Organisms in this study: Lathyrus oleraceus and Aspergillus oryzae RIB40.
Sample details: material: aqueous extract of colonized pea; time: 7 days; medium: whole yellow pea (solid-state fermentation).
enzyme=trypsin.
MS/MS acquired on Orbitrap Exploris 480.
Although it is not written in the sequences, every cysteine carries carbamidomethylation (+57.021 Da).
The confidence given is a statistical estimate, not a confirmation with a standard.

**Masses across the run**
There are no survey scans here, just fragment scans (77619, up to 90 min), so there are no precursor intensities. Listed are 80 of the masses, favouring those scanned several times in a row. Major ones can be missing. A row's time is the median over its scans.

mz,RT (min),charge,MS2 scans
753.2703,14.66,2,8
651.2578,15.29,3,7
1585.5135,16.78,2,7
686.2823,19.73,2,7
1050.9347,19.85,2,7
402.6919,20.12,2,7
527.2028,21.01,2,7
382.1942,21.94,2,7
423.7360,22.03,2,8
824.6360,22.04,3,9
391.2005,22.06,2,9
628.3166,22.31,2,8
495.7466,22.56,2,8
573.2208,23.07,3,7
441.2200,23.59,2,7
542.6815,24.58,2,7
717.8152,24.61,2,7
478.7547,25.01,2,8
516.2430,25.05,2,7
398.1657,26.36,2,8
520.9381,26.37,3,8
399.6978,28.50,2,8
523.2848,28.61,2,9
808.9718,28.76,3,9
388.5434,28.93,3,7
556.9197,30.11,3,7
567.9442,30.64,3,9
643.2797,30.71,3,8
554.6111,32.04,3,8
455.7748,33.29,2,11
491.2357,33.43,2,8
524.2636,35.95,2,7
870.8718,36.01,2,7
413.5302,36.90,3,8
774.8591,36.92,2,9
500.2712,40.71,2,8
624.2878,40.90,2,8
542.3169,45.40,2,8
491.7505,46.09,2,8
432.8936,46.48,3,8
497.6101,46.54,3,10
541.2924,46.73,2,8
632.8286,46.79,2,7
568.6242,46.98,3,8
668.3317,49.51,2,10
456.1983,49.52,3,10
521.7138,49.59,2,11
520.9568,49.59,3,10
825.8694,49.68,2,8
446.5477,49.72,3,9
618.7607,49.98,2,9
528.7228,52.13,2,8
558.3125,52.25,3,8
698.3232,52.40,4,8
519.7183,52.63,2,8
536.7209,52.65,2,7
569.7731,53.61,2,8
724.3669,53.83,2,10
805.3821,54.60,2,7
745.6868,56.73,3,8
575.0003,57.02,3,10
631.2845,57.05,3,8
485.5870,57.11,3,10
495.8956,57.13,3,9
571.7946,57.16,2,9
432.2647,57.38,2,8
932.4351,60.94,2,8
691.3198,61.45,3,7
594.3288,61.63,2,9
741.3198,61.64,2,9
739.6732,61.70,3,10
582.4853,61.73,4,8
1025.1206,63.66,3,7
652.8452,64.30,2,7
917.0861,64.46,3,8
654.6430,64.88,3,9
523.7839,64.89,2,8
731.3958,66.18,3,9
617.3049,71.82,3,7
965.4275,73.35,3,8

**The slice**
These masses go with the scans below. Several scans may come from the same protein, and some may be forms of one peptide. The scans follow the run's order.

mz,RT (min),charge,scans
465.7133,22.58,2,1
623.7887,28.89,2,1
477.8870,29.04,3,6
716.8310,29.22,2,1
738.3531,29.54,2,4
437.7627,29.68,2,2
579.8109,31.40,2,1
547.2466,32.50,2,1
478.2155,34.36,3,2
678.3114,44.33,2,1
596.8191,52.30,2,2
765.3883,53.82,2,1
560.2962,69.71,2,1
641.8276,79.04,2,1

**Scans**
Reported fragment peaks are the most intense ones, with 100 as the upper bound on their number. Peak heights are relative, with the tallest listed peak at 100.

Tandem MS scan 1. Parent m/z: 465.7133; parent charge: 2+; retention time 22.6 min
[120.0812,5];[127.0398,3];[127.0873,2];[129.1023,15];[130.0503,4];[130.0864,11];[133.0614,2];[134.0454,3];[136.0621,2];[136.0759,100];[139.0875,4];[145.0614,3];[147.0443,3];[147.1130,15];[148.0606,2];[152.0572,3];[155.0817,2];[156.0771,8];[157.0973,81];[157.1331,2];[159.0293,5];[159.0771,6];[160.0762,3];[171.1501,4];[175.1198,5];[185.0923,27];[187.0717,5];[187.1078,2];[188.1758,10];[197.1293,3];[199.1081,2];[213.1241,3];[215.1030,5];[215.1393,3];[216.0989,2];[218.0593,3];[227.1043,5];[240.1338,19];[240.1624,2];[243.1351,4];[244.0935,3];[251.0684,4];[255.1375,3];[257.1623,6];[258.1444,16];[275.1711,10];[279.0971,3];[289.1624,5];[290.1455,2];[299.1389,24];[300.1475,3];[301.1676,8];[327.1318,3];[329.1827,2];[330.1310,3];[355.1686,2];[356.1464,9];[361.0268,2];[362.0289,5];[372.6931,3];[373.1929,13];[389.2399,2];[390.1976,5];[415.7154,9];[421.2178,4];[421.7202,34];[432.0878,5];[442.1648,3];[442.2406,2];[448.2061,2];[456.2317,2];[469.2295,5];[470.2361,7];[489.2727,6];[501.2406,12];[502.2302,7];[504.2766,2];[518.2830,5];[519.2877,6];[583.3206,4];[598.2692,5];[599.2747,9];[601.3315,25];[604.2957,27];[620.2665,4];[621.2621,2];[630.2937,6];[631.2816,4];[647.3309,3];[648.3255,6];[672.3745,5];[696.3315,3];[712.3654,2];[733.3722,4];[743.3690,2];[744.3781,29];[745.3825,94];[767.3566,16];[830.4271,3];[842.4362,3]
Call: YYDVDQK 0.99
Protein: DNA, SC010 (AO090010000181, Q2TXE2)
Assigned peaks:
ion	m/z
y1-H2O	129.1023
y1-NH3	130.0864
immonium Y	136.0759
y1	147.1130
y2-H2O	257.1623
y2-NH3	258.1444
y2	275.1711
a2	299.1389
b2	327.1318
DVD internal	330.1310
y3	390.1976
b3	442.1648
y4	489.2727
y5	604.2957
y6	767.3566

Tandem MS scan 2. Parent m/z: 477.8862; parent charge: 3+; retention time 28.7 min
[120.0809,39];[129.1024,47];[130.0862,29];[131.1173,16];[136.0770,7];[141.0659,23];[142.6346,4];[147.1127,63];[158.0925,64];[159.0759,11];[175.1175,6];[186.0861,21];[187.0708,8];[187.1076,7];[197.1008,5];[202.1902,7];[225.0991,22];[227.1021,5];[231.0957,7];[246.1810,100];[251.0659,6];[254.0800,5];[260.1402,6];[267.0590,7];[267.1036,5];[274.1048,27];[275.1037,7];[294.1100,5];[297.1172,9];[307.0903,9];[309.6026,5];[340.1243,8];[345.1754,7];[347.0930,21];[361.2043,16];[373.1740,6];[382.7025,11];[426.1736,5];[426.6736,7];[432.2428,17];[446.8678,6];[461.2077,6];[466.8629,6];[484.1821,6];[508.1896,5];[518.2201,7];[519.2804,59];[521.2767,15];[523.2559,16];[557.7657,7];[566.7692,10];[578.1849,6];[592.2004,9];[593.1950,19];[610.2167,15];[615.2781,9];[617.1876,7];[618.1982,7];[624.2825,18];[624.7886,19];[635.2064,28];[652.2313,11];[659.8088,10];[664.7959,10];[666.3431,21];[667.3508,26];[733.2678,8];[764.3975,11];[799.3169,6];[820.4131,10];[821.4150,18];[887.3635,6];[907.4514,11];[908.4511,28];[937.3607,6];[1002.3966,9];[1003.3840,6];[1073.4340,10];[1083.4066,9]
Call: NADSHSGPFSADVK 0.99
Protein: DNA, SC010 (AO090010000181, Q2TXE2)
Assigned peaks:
ion	m/z
immonium F	120.0809
y1-H2O	129.1024
y1-NH3	130.0862
SA-H2O internal	141.0659
y1	147.1127
a2	158.0925
SA internal	159.0759
b2	186.0861
AD internal	187.0708
SH-CO internal	197.1008
SH internal	225.0991
y2	246.1810
y5++	260.1402
DSH internal	340.1243
y3	361.2043
y4	432.2428
PFSAD internal	518.2201
y5	519.2804
y11-NH3++	557.7657
y12-NH3++	615.2781
b7-NH3	652.2313
y6	666.3431
y8	820.4131
y9	907.4514

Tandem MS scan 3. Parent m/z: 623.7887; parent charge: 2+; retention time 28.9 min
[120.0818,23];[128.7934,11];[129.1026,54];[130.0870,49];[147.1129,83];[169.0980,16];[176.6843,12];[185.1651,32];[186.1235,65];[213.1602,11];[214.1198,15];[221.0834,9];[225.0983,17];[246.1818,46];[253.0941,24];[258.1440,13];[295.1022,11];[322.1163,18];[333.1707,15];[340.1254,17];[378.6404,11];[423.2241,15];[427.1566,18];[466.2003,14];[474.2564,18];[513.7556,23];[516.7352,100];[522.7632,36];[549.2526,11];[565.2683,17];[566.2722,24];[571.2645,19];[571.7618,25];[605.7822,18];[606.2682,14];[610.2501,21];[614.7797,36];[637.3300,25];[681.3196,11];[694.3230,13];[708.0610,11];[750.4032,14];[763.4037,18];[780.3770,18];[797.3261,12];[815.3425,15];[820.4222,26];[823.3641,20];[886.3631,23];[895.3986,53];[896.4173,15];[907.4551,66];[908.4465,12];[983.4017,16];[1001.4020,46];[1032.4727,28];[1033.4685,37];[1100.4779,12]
Against scan 2, this peptide measures about 185.07 Da lighter. Recurring here: that scan's y1, y2, y8 and y9.
Call: DSHSGPFSADVK 0.99
Protein: DNA, SC010 (AO090010000181, Q2TXE2)
Assigned peaks:
ion	m/z
immonium F	120.0818
y1-H2O	129.1026
y1-NH3	130.0870
y1	147.1129
SH internal	225.0983
y2	246.1818
b3-H2O	322.1163
b3	340.1254
b4	427.1566
y10-H2O++	513.7556
y10++	522.7632
y11++	566.2722
precursor-H2O++	614.7797
y7	763.4037
b8-H2O	797.3261
b8	815.3425
y8	820.4222
b9	886.3631
y9	907.4551
b10-H2O	983.4017
b10	1001.4020
b11	1100.4779

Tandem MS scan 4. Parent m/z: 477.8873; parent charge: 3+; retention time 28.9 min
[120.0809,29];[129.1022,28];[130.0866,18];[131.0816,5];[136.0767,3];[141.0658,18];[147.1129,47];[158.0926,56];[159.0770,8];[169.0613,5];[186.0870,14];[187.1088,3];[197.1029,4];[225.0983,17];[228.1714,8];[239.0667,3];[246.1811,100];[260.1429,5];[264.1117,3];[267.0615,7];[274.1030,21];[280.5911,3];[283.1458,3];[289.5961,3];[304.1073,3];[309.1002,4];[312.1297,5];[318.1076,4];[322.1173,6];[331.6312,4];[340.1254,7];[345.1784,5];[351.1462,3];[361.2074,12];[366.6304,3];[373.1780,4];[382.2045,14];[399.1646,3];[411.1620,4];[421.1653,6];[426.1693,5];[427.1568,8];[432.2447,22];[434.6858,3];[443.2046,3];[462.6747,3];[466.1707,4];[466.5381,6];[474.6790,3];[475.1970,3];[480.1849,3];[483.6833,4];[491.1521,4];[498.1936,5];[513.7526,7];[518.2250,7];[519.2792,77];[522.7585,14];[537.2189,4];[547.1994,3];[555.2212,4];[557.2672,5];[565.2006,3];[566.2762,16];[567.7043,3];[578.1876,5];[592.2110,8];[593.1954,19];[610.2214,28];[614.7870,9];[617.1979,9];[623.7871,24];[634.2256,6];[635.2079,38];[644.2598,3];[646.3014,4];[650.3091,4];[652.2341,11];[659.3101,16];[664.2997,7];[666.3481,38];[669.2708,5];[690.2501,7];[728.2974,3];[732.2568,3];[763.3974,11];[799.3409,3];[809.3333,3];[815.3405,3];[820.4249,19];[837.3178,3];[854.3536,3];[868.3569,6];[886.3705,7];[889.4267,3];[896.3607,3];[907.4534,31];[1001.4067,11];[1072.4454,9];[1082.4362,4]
The same precursor as scan 2 and at about the same time. The peaks in common include that scan's y2, y3, y4, y5, y5++, y6, y8 and y9.
Call: NADSHSGPFSADVK 0.99
Protein: DNA, SC010 (AO090010000181, Q2TXE2)
Assigned peaks:
ion	m/z
immonium F	120.0809
y1-H2O	129.1022
y1-NH3	130.0866
SA-CO internal	131.0816
SA-H2O internal	141.0658
y1	147.1129
a2	158.0926
SA internal	159.0770
b2-NH3	169.0613
b2	186.0870
SH-CO internal	197.1029
SH internal	225.0983
y2-H2O	228.1714
y2	246.1811
y5++	260.1429
ADS internal	274.1030
SHS internal	312.1297
DSH-H2O internal	322.1173
DSH internal	340.1254
y3	361.2074
y7++	382.2045
ADSH internal	411.1620
DSHS internal	427.1568
y4	432.2447
y10-H2O++	513.7526
PFSAD internal	518.2250
y5	519.2792
y10++	522.7585
y11-H2O++	557.2672
y11++	566.2762
y12-H2O++	614.7870
y12++	623.7871
y13-H2O++	650.3091
b7-NH3	652.2341
y13++	659.3101
y6	666.3481
b7	669.2708
y7	763.3974
y8	820.4249
b9-NH3	896.3607
y9	907.4534

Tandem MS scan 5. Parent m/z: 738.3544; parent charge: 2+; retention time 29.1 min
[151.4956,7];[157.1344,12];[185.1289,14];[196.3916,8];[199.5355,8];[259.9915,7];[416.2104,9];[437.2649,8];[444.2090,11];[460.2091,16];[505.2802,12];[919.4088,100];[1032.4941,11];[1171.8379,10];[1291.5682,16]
Call: IADGSLPSDDATASR 0.90
Protein: DNA, SC010 (AO090010000181, Q2TXE2)
Assigned peaks:
ion	m/z
a2	157.1344
b2	185.1289
a5	416.2104
b5	444.2090
y9++	460.2091
y5	505.2802
y9	919.4088
y10	1032.4941
y13	1291.5682

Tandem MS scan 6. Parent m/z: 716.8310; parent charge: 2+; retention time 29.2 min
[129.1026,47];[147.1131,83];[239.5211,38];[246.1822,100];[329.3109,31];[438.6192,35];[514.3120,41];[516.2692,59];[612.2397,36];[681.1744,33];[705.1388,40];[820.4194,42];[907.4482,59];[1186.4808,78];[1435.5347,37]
Call: NADSHSGPFSADVK via the M+1 peak 0.90
Protein: DNA, SC010 (AO090010000181, Q2TXE2)
Assigned peaks:
ion	m/z
y1-H2O	129.1026
y1	147.1131
y2	246.1822
b6	612.2397
y8	820.4194
y9	907.4482
b12	1186.4808

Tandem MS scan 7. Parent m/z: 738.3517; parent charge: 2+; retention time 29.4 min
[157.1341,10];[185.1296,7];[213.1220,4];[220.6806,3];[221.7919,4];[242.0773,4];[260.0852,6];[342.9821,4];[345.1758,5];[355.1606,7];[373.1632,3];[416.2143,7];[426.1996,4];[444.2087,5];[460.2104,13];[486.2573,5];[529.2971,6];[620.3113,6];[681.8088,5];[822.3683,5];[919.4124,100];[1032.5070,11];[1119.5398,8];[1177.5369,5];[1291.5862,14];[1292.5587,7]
Same precursor as scan 5 and at about the same time. Recurring here: that scan's b2, b5, y9, y9++, y10 and y13.
Call: IADGSLPSDDATASR 0.99
Protein: DNA, SC010 (AO090010000181, Q2TXE2)
Assigned peaks:
ion	m/z
a2	157.1341
b2	185.1296
a5	416.2143
b5-H2O	426.1996
b5	444.2087
y9++	460.2104
y6	620.3113
y14++	681.8088
y8	822.3683
y9	919.4124
y10	1032.5070
y11	1119.5398
y13	1291.5862

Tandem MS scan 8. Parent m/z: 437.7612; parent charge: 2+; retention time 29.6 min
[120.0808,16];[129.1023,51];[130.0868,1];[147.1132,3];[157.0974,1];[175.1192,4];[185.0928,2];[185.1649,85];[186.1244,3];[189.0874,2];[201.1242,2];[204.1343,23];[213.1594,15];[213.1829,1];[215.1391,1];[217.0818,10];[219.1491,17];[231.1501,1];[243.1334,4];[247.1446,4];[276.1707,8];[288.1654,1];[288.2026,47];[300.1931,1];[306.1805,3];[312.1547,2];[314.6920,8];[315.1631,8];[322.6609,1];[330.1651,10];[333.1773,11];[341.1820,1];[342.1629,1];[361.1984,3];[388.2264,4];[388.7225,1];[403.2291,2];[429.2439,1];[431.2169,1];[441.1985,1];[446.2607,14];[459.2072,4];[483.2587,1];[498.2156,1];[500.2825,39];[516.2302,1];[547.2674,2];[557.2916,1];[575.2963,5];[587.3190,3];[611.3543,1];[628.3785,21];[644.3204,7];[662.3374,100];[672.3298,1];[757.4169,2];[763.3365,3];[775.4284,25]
Call: VFKPDIR 0.99
Protein: DNA, SC010 (AO090010000181, Q2TXE2)
Assigned peaks:
ion	m/z
immonium F	120.0808
y1	175.1192
a2	219.1491
b2	247.1446
y2	288.2026
y5-NH3++	306.1805
y5++	314.6920
KPD internal	341.1820
y6++	388.2264
y3	403.2291
precursor-NH3++	429.2439
y4-NH3	483.2587
y4	500.2825
b5	587.3190
y5-NH3	611.3543
y5	628.3785

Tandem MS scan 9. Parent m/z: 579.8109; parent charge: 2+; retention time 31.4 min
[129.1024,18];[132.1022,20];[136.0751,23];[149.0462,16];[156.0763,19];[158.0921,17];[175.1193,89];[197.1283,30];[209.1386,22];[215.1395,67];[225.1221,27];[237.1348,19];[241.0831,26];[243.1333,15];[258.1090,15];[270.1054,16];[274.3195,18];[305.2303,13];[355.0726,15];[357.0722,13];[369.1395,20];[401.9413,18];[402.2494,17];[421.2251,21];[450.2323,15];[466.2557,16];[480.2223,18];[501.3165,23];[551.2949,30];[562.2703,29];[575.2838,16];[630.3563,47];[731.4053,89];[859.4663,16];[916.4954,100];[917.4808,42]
Call: ELGQTEVQVR 0.99
Protein: DNA, SC010 (AO090010000181, Q2TXE2)
Assigned peaks:
ion	m/z
y1-NH3	158.0921
y1	175.1193
a2	215.1395
b2-H2O	225.1221
b2	243.1333
y3	402.2494
y7-H2O++	421.2251
y8-NH3++	450.2323
y4	501.3165
y5	630.3563
y6	731.4053
y7	859.4663
y8	916.4954

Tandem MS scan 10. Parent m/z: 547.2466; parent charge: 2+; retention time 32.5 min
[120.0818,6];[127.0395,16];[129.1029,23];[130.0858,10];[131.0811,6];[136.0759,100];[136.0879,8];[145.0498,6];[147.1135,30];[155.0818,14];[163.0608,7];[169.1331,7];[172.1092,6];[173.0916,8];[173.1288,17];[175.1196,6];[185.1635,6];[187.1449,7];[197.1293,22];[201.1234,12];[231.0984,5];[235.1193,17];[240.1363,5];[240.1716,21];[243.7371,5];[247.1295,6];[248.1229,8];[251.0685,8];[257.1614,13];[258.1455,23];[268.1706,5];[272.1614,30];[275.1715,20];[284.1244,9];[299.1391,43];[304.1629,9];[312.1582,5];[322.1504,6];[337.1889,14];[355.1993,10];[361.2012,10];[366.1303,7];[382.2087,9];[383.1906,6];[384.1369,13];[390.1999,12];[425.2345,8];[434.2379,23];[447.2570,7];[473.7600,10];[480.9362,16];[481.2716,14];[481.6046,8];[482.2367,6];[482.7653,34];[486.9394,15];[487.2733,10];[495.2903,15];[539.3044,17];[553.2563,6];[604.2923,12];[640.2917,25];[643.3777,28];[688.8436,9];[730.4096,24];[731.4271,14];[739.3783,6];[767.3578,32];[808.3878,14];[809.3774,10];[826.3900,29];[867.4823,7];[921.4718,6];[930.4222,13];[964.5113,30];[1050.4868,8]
Relative to scan 1, the neutral mass is about 163.07 Da heavier. Shared peaks include scan 1's y1, y2, y3, y5 and y6.
Call: YYYDVDQK 0.99
Protein: DNA, SC010 (AO090010000181, Q2TXE2)
Assigned peaks:
ion	m/z
y1-H2O	129.1029
y1-NH3	130.0858
immonium Y	136.0759
y1	147.1135
y2-H2O	257.1614
y2-NH3	258.1455
y2	275.1715
a2	299.1391
y3	390.1999
y5	604.2923
y6	767.3578
y7	930.4222

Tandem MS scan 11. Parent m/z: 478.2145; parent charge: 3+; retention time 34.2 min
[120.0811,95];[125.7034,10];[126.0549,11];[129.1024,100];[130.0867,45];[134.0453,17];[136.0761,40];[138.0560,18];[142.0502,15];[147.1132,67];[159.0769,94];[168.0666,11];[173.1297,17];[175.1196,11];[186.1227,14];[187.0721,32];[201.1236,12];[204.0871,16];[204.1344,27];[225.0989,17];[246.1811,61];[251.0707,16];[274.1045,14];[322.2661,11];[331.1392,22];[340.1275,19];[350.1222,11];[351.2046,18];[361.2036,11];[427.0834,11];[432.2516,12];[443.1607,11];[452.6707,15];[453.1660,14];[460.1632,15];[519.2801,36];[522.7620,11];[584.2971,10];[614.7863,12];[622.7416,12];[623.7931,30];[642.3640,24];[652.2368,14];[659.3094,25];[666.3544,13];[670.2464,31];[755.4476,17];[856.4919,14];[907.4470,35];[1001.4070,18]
Relative to scan 4, the neutral mass is about 0.98 Da heavier. Recurring here: scan 4's y3, y4, y5, y6, y9, y10++, y12++ and y13++. Moved by the same mass: that scan's b2 to 187.0721, b7 to 670.2464.
Call: N[+0.9840]ADSHSGPFSADVK 0.99
Protein: DNA, SC010 (AO090010000181, Q2TXE2)
Assigned peaks:
ion	m/z
immonium F	120.0811
y1-H2O	129.1024
y1-NH3	130.0867
y1	147.1132
a2	159.0769
b2	187.0721
SH internal	225.0989
y2	246.1811
a3	274.1045
DSH internal	340.1275
y3	361.2036
y4	432.2516
y5	519.2801
y10++	522.7620
y12-H2O++	614.7863
y12++	623.7931
b7-H2O	652.2368
y13++	659.3094
y6	666.3544
b7	670.2464
y9	907.4470
b10	1001.4070

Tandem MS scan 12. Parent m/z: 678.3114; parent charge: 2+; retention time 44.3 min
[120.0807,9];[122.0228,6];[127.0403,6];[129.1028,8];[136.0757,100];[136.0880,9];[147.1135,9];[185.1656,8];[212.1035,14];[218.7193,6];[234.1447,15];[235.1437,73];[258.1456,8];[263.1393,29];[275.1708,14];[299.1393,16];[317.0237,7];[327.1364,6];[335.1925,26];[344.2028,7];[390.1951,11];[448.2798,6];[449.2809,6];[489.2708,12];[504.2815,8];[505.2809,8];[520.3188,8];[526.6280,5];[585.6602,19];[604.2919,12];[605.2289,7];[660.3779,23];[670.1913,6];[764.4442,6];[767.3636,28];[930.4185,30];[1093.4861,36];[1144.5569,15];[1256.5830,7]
Relative to scan 10, the neutral mass is about 262.13 Da heavier. Recurring here: that scan's y1, y2, y3, y5, y6 and y7.
Call: VYYYYDVDQK 0.99
Protein: DNA, SC010 (AO090010000181, Q2TXE2)
Assigned peaks:
ion	m/z
y1-H2O	129.1028
immonium Y	136.0757
y1	147.1135
a2	235.1437
y2-NH3	258.1456
b2	263.1393
y2	275.1708
YY-CO internal	299.1393
YY internal	327.1364
y3	390.1951
y4	489.2708
y5	604.2919
YYYD internal	605.2289
y6	767.3636
y7	930.4185
y8	1093.4861

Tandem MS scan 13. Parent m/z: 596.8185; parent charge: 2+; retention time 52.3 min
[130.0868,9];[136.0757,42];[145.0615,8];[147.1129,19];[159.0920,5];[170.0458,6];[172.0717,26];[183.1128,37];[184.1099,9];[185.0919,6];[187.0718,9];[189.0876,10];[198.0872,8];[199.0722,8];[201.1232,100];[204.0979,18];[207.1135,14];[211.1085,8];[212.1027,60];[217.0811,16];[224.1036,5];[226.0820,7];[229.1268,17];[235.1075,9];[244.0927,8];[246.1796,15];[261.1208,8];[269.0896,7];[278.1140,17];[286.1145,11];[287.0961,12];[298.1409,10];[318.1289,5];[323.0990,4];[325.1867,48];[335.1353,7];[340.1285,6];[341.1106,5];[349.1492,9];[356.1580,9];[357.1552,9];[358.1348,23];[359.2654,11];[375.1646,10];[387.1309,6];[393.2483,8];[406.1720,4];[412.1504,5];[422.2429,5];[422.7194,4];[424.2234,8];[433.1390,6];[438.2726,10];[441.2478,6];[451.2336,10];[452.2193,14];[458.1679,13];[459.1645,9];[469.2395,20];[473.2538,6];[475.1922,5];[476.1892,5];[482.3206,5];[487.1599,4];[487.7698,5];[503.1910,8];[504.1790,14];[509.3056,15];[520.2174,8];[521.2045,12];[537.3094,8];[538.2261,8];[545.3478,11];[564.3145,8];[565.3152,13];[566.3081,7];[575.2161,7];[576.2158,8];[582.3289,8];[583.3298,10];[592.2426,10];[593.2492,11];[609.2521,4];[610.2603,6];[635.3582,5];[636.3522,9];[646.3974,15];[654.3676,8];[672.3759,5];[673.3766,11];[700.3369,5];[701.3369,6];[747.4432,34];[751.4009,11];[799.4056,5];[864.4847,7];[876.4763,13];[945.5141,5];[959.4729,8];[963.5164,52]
Call: EVSETTWLVK via the M+1 peak 0.99
Protein: DNA, SC010 (AO090010000181, Q2TXE2)
Assigned peaks:
ion	m/z
y1-NH3	130.0868
y1	147.1129
immonium W	159.0920
a2	201.1232
b2-H2O	211.1085
y2	246.1796
b3-H2O	298.1409
SET internal	318.1289
y3	359.2654
y8-H2O++	473.2538
y4	545.3478
y5	646.3974
y6	747.4432
y7	876.4763
y8-H2O	945.5141
y8	963.5164

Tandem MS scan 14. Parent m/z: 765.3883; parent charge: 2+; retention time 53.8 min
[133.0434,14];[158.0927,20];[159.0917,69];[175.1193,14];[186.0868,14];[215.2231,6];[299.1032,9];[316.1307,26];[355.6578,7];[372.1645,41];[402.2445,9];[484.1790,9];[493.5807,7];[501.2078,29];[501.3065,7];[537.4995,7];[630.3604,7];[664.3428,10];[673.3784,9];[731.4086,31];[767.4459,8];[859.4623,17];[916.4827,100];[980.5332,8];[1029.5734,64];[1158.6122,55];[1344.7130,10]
Compared with scan 9, this peptide measures about 371.15 Da heavier. Shared peaks include that scan's y1, y3, y4, y5, y6, y7 and y8.
Call: NAWELGQTEVQVR 0.99
Protein: DNA, SC010 (AO090010000181, Q2TXE2)
Assigned peaks:
ion	m/z
a2	158.0927
immonium W	159.0917
y1	175.1193
b2	186.0868
WE internal	316.1307
b3	372.1645
y3	402.2445
b4-NH3	484.1790
b4	501.2078
y4	501.3065
y5	630.3604
y11-NH3++	664.3428
y6	731.4086
y7	859.4623
y8	916.4827
y9	1029.5734
y10	1158.6122
y11	1344.7130

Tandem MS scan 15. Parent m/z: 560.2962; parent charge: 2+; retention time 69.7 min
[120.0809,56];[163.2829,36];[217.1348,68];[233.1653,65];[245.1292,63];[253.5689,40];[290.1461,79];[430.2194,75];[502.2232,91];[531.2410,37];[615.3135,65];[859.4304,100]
Call: FIPFLPDDR 0.99
Protein: DNA, SC010 (AO090010000181, Q2TXE2)
Assigned peaks:
ion	m/z
immonium F	120.0809
PF-CO internal	217.1348
a2	233.1653
PF internal	245.1292
y2	290.1461
y7++	430.2194
y4	502.2232
y5	615.3135
y7	859.4304

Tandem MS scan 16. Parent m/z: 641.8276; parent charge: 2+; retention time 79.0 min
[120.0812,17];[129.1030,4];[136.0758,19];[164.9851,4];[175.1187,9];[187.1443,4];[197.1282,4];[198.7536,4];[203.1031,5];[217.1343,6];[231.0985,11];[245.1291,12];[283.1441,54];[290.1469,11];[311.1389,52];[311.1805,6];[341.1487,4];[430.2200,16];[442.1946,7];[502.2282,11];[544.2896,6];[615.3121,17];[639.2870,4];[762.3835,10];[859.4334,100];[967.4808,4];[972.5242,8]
Against scan 15, the neutral mass is about 163.06 Da heavier. Recurring here: that scan's y2, y4, y5, y7 and y7++.
Call: YFIPFLPDDR 0.99
Protein: DNA, SC010 (AO090010000181, Q2TXE2)
Assigned peaks:
ion	m/z
immonium F	120.0812
immonium Y	136.0758
y1	175.1187
PF-CO internal	217.1343
PF internal	245.1291
a2	283.1441
y2	290.1469
b2	311.1389
y7++	430.2200
y4	502.2282
y5	615.3121
y6	762.3835
y7	859.4334
y8	972.5242

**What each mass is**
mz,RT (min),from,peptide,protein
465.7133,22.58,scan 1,YYDVDQK,"DNA, SC010 (Q2TXE2)"
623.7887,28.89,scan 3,DSHSGPFSADVK,"DNA, SC010 (Q2TXE2)"
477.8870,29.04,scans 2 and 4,NADSHSGPFSADVK,"DNA, SC010 (Q2TXE2)"
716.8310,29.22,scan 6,NADSHSGPFSADVK via the M+1 peak,"DNA, SC010 (Q2TXE2)"
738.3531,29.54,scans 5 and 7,IADGSLPSDDATASR,"DNA, SC010 (Q2TXE2)"
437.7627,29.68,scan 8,VFKPDIR,"DNA, SC010 (Q2TXE2)"
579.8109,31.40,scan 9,ELGQTEVQVR,"DNA, SC010 (Q2TXE2)"
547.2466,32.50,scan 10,YYYDVDQK,"DNA, SC010 (Q2TXE2)"
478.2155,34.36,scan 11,N[+0.9840]ADSHSGPFSADVK,"DNA, SC010 (Q2TXE2)"
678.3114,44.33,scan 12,VYYYYDVDQK,"DNA, SC010 (Q2TXE2)"
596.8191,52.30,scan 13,EVSETTWLVK via the M+1 peak,"DNA, SC010 (Q2TXE2)"
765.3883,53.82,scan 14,NAWELGQTEVQVR,"DNA, SC010 (Q2TXE2)"
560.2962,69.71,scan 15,FIPFLPDDR,"DNA, SC010 (Q2TXE2)"
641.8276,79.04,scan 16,YFIPFLPDDR,"DNA, SC010 (Q2TXE2)"

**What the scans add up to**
- Scans 1, 2, 3, 4, 5, 6, 7, 8, 9, 10, 11, 12, 13, 14, 15 and 16: 12 peptides of DNA, SC010 (AO090010000181, Q2TXE2). These scans cover residues 44-53, 68-80, 83-97, 113-136 and 187-203 of its 271 residues.